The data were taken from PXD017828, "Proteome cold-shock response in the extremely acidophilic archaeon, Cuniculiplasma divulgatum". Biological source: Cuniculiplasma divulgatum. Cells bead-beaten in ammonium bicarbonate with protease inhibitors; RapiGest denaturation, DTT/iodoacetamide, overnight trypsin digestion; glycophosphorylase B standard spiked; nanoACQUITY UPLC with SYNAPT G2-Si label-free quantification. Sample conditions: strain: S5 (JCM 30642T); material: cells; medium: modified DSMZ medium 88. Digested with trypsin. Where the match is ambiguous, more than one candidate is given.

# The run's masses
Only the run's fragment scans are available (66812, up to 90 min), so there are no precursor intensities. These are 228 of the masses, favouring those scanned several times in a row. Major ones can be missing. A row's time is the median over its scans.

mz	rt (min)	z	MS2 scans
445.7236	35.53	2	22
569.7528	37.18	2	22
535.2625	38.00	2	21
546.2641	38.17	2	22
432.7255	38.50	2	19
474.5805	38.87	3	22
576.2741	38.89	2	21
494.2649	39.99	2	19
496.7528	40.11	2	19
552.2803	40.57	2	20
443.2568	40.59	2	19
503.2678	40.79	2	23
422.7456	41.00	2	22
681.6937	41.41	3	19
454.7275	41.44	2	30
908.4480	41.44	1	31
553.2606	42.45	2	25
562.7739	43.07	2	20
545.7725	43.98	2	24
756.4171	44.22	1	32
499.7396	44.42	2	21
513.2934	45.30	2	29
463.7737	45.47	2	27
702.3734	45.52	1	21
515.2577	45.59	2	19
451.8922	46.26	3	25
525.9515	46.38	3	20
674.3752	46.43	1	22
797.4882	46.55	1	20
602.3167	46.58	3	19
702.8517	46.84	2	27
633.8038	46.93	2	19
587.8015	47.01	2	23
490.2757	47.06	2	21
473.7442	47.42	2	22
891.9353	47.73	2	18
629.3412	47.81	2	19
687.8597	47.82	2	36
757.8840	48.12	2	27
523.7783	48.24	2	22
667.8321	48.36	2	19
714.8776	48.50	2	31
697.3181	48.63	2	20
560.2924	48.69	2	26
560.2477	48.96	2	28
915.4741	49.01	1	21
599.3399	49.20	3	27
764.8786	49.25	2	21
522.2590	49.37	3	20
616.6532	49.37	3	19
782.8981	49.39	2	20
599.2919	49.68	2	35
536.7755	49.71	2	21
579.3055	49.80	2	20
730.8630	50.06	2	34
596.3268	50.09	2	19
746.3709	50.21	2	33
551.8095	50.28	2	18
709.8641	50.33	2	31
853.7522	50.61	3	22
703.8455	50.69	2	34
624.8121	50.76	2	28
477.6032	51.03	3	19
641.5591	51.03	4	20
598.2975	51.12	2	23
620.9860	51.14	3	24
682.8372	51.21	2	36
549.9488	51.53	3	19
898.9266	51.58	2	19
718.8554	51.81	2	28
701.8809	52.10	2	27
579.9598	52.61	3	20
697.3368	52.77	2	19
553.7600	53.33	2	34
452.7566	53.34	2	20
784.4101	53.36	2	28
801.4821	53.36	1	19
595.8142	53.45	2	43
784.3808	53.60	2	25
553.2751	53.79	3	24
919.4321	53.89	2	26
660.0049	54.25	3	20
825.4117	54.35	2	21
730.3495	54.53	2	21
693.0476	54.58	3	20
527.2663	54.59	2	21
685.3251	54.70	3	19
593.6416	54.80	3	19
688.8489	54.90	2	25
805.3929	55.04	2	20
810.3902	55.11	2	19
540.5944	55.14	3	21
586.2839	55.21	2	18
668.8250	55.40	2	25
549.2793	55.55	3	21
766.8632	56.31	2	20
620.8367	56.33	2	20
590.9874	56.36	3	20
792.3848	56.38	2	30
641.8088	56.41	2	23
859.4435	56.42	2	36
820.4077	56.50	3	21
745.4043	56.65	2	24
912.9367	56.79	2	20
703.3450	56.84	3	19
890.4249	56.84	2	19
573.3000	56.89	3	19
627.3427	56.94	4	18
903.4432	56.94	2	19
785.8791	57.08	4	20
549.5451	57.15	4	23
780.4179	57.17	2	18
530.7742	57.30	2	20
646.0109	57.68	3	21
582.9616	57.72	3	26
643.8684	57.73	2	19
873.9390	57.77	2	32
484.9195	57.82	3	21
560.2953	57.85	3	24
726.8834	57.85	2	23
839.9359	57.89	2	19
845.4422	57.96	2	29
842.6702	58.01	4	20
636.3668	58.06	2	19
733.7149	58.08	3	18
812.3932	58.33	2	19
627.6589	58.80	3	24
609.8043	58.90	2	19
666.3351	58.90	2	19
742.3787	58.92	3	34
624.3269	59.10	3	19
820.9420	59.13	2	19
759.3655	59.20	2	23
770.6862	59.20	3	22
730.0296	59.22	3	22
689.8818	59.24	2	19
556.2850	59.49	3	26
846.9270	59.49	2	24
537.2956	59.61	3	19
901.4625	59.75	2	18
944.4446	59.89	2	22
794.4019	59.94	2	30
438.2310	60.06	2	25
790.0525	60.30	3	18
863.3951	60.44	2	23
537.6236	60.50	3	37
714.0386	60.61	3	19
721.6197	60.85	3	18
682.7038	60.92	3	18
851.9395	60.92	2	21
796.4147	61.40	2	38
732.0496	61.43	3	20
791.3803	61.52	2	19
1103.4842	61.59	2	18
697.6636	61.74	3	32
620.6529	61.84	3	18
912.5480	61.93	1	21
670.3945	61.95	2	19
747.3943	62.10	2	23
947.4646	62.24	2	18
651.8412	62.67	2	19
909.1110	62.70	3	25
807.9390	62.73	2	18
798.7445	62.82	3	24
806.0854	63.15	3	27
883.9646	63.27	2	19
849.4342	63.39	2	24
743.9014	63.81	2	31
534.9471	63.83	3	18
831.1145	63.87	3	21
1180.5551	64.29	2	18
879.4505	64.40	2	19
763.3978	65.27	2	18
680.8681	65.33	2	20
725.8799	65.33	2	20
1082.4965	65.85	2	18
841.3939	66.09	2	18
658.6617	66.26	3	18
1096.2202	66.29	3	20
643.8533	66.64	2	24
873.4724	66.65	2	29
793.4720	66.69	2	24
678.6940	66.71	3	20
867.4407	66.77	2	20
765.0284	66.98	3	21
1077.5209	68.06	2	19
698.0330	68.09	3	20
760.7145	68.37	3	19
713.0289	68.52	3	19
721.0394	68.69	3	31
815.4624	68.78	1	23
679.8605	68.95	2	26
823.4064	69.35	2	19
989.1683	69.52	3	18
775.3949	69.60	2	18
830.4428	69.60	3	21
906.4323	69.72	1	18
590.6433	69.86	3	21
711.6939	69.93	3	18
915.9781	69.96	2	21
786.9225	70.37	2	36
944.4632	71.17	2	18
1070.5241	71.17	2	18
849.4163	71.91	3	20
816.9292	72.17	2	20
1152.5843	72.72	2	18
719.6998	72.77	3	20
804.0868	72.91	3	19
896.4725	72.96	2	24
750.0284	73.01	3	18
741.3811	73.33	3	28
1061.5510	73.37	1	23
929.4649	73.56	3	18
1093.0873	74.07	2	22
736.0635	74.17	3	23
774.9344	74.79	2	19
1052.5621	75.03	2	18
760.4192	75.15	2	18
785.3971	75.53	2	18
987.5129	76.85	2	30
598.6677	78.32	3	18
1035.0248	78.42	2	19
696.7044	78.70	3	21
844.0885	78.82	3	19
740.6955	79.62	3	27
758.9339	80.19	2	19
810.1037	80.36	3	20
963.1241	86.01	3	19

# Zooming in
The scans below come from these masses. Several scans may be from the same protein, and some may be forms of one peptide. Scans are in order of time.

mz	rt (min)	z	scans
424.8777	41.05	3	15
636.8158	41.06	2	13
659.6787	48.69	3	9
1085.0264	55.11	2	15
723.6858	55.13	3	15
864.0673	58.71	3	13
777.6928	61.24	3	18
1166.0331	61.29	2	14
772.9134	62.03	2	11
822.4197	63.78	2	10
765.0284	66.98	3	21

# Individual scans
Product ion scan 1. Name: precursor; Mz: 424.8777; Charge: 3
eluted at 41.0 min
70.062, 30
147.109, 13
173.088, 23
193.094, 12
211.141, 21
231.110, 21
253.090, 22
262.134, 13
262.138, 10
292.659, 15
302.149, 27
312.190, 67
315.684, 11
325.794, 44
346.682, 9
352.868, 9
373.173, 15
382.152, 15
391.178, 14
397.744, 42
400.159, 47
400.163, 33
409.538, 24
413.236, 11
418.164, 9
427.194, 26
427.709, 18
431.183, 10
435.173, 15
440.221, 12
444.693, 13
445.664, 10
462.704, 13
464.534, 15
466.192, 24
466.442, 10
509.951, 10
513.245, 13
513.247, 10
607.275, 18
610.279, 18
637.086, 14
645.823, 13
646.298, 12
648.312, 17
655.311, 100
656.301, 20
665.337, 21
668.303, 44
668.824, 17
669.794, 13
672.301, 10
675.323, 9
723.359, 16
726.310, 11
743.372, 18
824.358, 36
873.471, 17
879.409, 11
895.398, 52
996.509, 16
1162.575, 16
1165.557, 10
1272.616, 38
Assignment: FDHIVGNVEDK, probability 90%
Interpreted peaks: prec 1272.62, b3 400.16, y8 873.47, y3-H2O 373.17, b3-H2O 382.15, y3 391.18, b4 513.25, y2 262.14

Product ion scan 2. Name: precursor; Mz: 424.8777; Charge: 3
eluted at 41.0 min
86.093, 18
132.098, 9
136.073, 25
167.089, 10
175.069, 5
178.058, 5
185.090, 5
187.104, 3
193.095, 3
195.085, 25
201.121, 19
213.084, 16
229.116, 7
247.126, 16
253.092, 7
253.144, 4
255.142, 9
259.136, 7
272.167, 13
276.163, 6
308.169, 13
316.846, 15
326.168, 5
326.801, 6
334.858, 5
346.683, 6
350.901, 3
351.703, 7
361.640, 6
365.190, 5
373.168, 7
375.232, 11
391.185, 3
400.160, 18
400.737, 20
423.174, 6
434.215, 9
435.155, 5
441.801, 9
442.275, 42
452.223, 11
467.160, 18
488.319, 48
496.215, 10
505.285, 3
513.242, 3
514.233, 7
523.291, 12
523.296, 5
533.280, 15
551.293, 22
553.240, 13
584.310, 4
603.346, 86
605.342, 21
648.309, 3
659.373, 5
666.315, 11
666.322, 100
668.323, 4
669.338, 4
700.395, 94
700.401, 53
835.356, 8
The same precursor as scan 1 and at about the same time. Recurring here: that scan's b3, b4 and y3.
Assignment: FDHIVGNVEDK, probability 90%
Interpreted peaks: b3 400.16, y3-H2O 373.17, b6-H2O++ 326.17, b6 669.34, b4 513.24, y3 391.19

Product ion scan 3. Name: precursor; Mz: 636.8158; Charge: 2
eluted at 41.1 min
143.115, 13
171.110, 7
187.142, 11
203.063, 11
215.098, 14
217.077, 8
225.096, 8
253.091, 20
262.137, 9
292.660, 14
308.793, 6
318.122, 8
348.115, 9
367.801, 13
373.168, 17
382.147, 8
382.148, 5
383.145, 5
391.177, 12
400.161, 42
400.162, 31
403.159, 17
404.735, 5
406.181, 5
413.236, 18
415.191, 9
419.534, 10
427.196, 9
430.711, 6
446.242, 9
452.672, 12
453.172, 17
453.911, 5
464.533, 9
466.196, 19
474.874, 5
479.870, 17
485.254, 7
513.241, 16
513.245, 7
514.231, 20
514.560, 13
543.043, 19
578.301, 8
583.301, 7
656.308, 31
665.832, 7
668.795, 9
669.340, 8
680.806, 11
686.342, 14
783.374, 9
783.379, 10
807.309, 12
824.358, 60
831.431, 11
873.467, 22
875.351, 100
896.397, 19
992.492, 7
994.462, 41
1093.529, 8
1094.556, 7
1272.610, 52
Same neutral mass as scan 1, at another charge and at about the same time. The peaks in common include scan 1's b3, b4, y2, y3 and y8.
Assignment: FDHIVGNVEDK, probability 99%
Interpreted peaks: b9-NH3 994.46, b3 400.16, y8 873.47, y3-H2O 373.17, y3 391.18, b7 783.38, y2 262.14, b6 669.34, b4 513.25, b3-H2O 382.15

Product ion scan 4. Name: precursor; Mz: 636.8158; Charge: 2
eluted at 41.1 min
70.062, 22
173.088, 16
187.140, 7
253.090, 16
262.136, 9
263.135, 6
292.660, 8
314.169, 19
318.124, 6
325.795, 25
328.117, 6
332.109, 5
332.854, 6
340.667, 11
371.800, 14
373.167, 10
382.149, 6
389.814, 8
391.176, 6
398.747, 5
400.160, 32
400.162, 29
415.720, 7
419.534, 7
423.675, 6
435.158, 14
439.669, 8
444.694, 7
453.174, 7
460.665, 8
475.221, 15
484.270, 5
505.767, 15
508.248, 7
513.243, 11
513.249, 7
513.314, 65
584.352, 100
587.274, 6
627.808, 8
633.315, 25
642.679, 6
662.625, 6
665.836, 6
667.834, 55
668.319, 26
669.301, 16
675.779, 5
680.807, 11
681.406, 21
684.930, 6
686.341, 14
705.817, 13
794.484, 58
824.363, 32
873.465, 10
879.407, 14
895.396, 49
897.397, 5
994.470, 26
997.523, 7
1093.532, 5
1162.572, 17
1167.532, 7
Same precursor as scan 3 and at about the same time. Shared peaks include scan 3's b3, b4, y2, y3 and y8.
Assignment: FDHIVGNVEDK, probability 90%
Interpreted peaks: b3 400.16, b9-NH3 994.47, y9++ 505.77, b4 513.24, y8 873.47, y3-H2O 373.17, y2 262.14, prec-H2O++ 627.81, y5-NH3 587.27, b3-H2O 382.15, y3 391.18

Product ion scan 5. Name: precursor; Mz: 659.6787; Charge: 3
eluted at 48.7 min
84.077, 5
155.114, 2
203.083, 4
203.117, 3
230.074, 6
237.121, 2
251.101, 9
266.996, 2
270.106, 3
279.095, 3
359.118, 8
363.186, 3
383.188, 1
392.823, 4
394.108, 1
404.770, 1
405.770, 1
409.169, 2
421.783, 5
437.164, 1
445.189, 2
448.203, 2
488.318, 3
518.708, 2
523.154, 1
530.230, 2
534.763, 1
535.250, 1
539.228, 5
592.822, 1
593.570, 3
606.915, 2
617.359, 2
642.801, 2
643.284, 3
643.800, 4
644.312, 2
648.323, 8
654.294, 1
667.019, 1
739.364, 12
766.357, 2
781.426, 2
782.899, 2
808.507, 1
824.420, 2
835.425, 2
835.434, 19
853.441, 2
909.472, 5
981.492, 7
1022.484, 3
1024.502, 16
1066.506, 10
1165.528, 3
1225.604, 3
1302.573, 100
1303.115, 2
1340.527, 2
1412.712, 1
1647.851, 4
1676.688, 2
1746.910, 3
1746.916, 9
Assignment: VMVTNSLHPDSVISNHVK, probability 60% / another sequence or form, probability 40%
Interpreted peaks: y16 1746.92, y9-NH3 981.49, y15 1647.85, a2 203.12, y15++ 824.42

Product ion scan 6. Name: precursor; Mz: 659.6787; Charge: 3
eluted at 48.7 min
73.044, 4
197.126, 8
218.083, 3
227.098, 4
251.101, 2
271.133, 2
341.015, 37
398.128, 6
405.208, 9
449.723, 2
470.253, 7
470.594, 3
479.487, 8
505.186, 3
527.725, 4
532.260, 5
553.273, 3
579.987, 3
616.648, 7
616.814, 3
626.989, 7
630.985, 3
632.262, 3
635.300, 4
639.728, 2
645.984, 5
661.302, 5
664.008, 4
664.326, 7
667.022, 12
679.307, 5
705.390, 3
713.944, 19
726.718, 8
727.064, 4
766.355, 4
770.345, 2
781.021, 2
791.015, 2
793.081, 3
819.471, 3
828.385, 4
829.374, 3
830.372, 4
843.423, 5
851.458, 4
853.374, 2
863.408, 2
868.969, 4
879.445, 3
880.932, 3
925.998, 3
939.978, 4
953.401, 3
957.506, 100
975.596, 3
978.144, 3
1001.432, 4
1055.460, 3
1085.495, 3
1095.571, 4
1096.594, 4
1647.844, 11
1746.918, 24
Assignment: VMVTNSLHPDSVISNHVK, probability 60% / another sequence or form, probability 40%
Interpreted peaks: y16 1746.92, y15 1647.84, y10 1095.57, y11++ 616.81

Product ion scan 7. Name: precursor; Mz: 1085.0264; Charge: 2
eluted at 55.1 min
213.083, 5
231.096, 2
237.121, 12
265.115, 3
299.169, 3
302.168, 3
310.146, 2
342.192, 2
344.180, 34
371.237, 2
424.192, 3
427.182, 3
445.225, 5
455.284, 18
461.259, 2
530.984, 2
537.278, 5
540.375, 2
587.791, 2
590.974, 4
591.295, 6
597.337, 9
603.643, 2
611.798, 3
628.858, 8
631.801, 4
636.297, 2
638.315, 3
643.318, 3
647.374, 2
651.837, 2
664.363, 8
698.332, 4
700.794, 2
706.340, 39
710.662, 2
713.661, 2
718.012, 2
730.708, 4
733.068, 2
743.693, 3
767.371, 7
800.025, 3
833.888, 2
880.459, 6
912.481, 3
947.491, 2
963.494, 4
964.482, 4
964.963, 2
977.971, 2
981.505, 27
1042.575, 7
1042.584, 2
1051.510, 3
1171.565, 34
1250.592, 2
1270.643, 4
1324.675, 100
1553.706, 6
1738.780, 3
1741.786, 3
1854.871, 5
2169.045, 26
Assignment: EIPLYNQDLDENQPEPVR, probability 60% / another sequence or form, probability 40%
Interpreted peaks: prec 2169.05, y5 597.34, y13 1553.71, y3 371.24

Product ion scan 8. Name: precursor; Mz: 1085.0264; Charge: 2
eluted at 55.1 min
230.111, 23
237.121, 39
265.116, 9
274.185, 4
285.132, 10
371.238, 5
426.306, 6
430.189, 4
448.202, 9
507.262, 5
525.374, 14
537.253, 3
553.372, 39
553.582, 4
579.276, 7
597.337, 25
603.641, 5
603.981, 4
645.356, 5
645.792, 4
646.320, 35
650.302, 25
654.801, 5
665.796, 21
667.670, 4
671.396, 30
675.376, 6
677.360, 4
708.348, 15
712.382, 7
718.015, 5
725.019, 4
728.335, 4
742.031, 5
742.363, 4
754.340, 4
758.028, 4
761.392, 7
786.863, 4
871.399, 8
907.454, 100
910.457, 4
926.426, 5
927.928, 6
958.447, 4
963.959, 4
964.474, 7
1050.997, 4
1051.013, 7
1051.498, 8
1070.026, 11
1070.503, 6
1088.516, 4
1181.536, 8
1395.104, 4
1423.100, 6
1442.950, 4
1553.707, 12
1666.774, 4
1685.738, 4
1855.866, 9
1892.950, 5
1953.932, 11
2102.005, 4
Assignment: EIPLYNQDLDENQPEPVR, probability 90%
Interpreted peaks: y5 597.34, y13 1553.71, y3 371.24, y16++ 963.96, y2 274.19

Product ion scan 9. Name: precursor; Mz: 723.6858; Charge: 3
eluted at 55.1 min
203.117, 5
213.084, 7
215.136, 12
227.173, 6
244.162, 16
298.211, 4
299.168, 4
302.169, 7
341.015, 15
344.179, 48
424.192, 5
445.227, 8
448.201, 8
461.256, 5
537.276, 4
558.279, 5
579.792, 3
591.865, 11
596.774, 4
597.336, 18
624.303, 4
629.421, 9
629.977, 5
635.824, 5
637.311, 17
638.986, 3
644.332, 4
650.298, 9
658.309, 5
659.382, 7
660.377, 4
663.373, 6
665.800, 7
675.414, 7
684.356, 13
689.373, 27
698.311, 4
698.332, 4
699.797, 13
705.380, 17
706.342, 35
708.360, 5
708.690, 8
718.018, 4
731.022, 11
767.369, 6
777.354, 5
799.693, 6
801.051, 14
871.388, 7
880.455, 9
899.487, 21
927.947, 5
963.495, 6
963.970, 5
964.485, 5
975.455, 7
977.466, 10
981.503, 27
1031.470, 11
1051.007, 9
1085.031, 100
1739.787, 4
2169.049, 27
Assignment: EIPLYNQDLDENQPEPVR, probability 60% / another sequence or form, probability 40%
Interpreted peaks: prec++ 1085.03, prec 2169.05, y5 597.34, a2 215.14, y16++ 963.97, y13++ 777.35, y6-NH3 708.36, prec-NH3+++ 718.02, y5++ 299.17

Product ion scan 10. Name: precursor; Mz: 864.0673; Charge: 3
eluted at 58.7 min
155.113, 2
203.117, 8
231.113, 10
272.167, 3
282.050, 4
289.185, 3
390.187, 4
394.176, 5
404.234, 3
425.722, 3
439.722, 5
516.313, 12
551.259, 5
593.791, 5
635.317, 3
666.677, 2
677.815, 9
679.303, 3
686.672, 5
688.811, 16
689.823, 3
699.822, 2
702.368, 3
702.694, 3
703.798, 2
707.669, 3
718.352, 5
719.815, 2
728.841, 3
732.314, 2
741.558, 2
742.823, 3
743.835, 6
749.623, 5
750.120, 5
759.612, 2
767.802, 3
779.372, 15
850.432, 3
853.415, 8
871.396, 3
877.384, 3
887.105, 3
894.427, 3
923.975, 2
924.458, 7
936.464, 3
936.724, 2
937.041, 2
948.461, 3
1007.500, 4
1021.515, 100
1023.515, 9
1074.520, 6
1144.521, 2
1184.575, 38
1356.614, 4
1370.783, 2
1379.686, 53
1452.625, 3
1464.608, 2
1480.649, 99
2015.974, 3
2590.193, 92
Assignment: MKNEGIQFQSAPDSYYDELAQR, probability 60% / another sequence or form, probability 40%
Interpreted peaks: prec 2590.19, y11 1356.61, y7 894.43, b8 948.46, y9 1144.52

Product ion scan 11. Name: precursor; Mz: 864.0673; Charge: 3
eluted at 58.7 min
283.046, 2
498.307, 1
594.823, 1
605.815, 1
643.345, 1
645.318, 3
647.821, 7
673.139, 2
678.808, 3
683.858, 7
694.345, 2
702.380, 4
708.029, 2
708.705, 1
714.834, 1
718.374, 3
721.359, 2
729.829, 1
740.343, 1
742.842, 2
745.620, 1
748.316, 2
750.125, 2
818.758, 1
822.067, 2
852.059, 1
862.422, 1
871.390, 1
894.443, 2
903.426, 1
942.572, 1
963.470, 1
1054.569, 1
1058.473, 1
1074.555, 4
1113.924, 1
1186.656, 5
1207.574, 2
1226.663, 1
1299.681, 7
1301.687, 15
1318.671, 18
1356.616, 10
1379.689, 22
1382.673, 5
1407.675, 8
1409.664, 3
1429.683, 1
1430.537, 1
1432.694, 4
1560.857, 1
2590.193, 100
Assignment: MKNEGIQFQSAPDSYYDELAQR, probability 60% / another sequence or form, probability 40%
Interpreted peaks: prec 2590.19, y11 1356.62, y11++ 678.81, y7 894.44, b13-H2O++ 714.83

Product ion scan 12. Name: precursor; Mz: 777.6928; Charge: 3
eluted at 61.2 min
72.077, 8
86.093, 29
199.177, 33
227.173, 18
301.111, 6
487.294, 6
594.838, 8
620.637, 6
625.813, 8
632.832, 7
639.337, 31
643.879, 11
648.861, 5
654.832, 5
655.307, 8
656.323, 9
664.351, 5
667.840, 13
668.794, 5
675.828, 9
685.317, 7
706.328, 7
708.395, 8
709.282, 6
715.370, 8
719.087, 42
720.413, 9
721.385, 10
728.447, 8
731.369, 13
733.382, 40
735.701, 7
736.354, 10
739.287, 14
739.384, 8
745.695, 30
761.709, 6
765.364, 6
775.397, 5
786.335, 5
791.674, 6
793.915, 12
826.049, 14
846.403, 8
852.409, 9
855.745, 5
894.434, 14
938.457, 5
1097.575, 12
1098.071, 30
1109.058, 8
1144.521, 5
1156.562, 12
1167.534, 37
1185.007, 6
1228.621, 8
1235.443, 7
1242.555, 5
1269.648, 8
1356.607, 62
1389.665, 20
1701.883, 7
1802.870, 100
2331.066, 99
Assignment: NEGIQFQSAPDSYYDELAQR, probability 90%
Interpreted peaks: y11 1356.61, y7 894.43, y6 731.37, y4 487.29, b3 301.11, y9 1144.52

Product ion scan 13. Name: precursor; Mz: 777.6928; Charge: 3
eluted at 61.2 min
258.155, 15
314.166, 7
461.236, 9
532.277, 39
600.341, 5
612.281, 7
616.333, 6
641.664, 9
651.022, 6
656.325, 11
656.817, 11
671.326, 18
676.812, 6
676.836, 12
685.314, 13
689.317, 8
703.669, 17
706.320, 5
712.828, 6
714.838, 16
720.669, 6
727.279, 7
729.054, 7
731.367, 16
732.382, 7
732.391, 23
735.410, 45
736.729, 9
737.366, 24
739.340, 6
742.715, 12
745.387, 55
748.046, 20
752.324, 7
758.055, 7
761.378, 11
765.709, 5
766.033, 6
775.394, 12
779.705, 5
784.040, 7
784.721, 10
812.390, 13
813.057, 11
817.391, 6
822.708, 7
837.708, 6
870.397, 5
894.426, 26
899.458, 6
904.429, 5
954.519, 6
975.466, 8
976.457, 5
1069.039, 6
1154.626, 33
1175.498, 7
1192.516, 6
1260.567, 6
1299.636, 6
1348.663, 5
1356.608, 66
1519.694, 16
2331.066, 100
The same precursor as scan 12 and at about the same time. Shared peaks include scan 12's y6, y7 and y11.
Assignment: NEGIQFQSAPDSYYDELAQR, probability 90%
Interpreted peaks: prec 2331.07, y11 1356.61, y7 894.43, b6-H2O 671.33, y6 731.37, b9 975.47, b6 689.32, b7 817.39, y5 616.33, b8 904.43

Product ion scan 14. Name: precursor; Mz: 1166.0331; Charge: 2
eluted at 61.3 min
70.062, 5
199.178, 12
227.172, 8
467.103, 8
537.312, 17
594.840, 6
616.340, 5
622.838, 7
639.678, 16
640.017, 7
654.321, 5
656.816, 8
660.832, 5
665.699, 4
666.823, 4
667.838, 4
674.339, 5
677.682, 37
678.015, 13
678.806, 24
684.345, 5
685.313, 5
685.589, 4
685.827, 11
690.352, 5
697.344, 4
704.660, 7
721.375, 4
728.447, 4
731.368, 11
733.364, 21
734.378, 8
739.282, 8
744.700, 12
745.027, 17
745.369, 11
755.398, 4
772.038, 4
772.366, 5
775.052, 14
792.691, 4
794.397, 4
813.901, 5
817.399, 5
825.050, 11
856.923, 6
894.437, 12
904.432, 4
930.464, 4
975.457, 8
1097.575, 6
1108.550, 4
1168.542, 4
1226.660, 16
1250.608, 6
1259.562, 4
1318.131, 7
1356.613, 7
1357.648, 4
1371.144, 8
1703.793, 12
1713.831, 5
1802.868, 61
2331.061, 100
Same neutral mass as scan 12, in a different charge state and at about the same time. Recurring here: scan 12's y6, y7 and y11.
Assignment: NEGIQFQSAPDSYYDELAQR, probability 90%
Interpreted peaks: prec 2331.06, y11++ 678.81, y7 894.44, y6 731.37, b9 975.46, y11 1356.61, P immonium 70.06, y5 616.34, b7 817.40, b8 904.43, y10 1259.56

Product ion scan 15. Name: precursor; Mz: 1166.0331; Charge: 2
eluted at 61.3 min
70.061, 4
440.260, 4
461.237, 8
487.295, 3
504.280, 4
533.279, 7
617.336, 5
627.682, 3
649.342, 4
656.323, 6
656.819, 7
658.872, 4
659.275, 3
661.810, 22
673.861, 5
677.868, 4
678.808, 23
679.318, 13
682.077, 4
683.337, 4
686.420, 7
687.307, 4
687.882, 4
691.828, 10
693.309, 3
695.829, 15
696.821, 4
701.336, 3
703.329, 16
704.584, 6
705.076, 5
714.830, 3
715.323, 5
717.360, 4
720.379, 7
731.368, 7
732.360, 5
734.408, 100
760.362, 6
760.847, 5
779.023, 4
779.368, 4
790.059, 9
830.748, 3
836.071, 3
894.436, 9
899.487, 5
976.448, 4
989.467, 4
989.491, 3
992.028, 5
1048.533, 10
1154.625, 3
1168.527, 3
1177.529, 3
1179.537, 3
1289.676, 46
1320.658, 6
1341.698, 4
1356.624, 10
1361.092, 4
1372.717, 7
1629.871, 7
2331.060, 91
The same precursor as scan 14 and at about the same time. The peaks in common include that scan's y6, y7, y11 and y11++.
Assignment: NEGIQFQSAPDSYYDELAQR, probability 60% / another sequence or form, probability 40%
Interpreted peaks: prec 2331.06, y11++ 678.81, y11 1356.62, y7 894.44, y6 731.37, y4 487.30

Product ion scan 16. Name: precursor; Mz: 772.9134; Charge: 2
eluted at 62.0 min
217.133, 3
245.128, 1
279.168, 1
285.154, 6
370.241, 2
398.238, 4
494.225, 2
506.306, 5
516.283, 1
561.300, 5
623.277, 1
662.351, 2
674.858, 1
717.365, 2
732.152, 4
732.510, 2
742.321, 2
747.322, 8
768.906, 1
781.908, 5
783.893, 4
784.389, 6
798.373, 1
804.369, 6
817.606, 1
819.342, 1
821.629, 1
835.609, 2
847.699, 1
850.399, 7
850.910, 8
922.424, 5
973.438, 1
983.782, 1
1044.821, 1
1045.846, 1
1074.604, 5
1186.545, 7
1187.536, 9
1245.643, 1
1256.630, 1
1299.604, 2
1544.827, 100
Assignment: LMPEGSELEIVSIK, probability 60% / another sequence or form, probability 40%
Interpreted peaks: prec 1544.83, y10 1074.60, a2 217.13, b2 245.13

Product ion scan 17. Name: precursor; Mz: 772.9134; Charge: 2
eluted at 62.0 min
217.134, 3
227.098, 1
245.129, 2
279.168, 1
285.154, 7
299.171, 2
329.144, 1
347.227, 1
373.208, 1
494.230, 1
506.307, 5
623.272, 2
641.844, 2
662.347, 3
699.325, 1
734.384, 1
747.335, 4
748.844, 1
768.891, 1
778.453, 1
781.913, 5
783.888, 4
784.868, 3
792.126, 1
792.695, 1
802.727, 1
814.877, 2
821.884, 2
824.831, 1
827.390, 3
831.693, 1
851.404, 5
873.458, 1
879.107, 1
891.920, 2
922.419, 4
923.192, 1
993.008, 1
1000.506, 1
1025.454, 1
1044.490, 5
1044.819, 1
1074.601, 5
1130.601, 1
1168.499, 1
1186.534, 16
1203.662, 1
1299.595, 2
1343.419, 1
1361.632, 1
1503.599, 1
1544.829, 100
Assignment: LMPEGSELEIVSIK, probability 90%
Interpreted peaks: prec 1544.83, y10 1074.60, a2 217.13, b2 245.13, y12-H2O++ 641.84, y3 347.23, y11 1203.66

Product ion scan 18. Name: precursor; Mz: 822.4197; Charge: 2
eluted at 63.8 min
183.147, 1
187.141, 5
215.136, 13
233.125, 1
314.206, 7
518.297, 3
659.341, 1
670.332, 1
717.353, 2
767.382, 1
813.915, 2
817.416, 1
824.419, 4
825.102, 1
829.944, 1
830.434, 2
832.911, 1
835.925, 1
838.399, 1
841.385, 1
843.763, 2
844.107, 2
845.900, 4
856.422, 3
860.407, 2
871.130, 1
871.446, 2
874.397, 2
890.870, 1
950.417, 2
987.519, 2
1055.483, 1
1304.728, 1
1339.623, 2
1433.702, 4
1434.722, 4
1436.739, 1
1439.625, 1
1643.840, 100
Assignment: LPPNFEPVEMIETK, probability 60% / another sequence or form, probability 40%
Interpreted peaks: prec 1643.84, y12 1433.70, prec-NH3++ 813.92, y12++ 717.35, a2 183.15

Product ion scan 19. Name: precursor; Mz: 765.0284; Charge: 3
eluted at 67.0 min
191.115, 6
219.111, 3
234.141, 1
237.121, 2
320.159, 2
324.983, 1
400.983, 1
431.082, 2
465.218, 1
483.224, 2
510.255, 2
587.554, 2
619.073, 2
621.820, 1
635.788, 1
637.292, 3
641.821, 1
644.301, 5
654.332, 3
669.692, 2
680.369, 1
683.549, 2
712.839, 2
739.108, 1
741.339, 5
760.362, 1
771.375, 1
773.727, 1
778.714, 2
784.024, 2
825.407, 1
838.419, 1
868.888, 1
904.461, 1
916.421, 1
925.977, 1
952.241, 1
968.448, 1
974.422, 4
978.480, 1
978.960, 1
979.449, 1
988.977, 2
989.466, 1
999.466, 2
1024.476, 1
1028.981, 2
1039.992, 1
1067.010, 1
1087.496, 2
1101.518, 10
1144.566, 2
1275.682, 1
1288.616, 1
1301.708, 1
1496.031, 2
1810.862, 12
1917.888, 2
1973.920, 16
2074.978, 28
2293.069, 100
Assignment: AFTYGETVHSLIDYGEFESK, probability 90%
Interpreted peaks: prec 2293.07, y18 2074.98, y17 1973.92, y16 1810.86, a2 191.12, y11++ 644.30, y8 974.42, b2 219.11, y9 1087.50, b3 320.16, y4 510.26, y12++ 712.84, b4 483.22, y18-H2O++ 1028.98, b4-H2O 465.22, y11-NH3++ 635.79, y17-NH3++ 978.96, y2 234.14, y15-NH3++ 868.89

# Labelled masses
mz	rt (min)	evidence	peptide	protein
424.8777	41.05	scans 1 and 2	FDHIVGNVEDK	4-hydroxyphenylpyruvate dioxygenase (A0A1R4A6P3)
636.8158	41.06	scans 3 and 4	FDHIVGNVEDK	4-hydroxyphenylpyruvate dioxygenase (A0A1R4A6P3)
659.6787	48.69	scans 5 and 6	VMVTNSLHPDSVISNHVK (uncertain)	4-hydroxyphenylpyruvate dioxygenase (A0A1R4A6P3), if the peptide is right
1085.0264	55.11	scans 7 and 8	EIPLYNQDLDENQPEPVR	Chromate reductase, Class I, flavoprotein (A0A1N5VKK5)
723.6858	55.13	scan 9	EIPLYNQDLDENQPEPVR (uncertain)	Chromate reductase, Class I, flavoprotein (A0A1N5VKK5), if the peptide is right
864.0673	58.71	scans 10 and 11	MKNEGIQFQSAPDSYYDELAQR (uncertain)	4-hydroxyphenylpyruvate dioxygenase (A0A1R4A6P3), if the peptide is right
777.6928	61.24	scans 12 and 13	NEGIQFQSAPDSYYDELAQR	4-hydroxyphenylpyruvate dioxygenase (A0A1R4A6P3)
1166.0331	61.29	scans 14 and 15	NEGIQFQSAPDSYYDELAQR	4-hydroxyphenylpyruvate dioxygenase (A0A1R4A6P3)
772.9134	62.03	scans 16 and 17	LMPEGSELEIVSIK	Chromate reductase, Class I, flavoprotein (A0A1N5VKK5)
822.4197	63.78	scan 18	LPPNFEPVEMIETK (uncertain)	4-hydroxyphenylpyruvate dioxygenase (A0A1R4A6P3), if the peptide is right
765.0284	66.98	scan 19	AFTYGETVHSLIDYGEFESK	4-hydroxyphenylpyruvate dioxygenase (A0A1R4A6P3)

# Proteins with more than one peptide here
- Scans 1, 2, 3, 4, 12, 13, 14 and 19: 3 peptides of 4-hydroxyphenylpyruvate dioxygenase (CPM_0799, A0A1R4A6P3). These scans cover residues 125-144, 165-175 and 267-286 of its 361 residues. Scans 5, 6, 10, 11, 15 and 18 may belong here too.
- Scans 8 and 17: 2 peptides of Chromate reductase, Class I, flavoprotein (CPM_1414, A0A1N5VKK5). These scans cover residues 33-64 of its 191 residues. Scans 7, 9 and 16 may belong here too.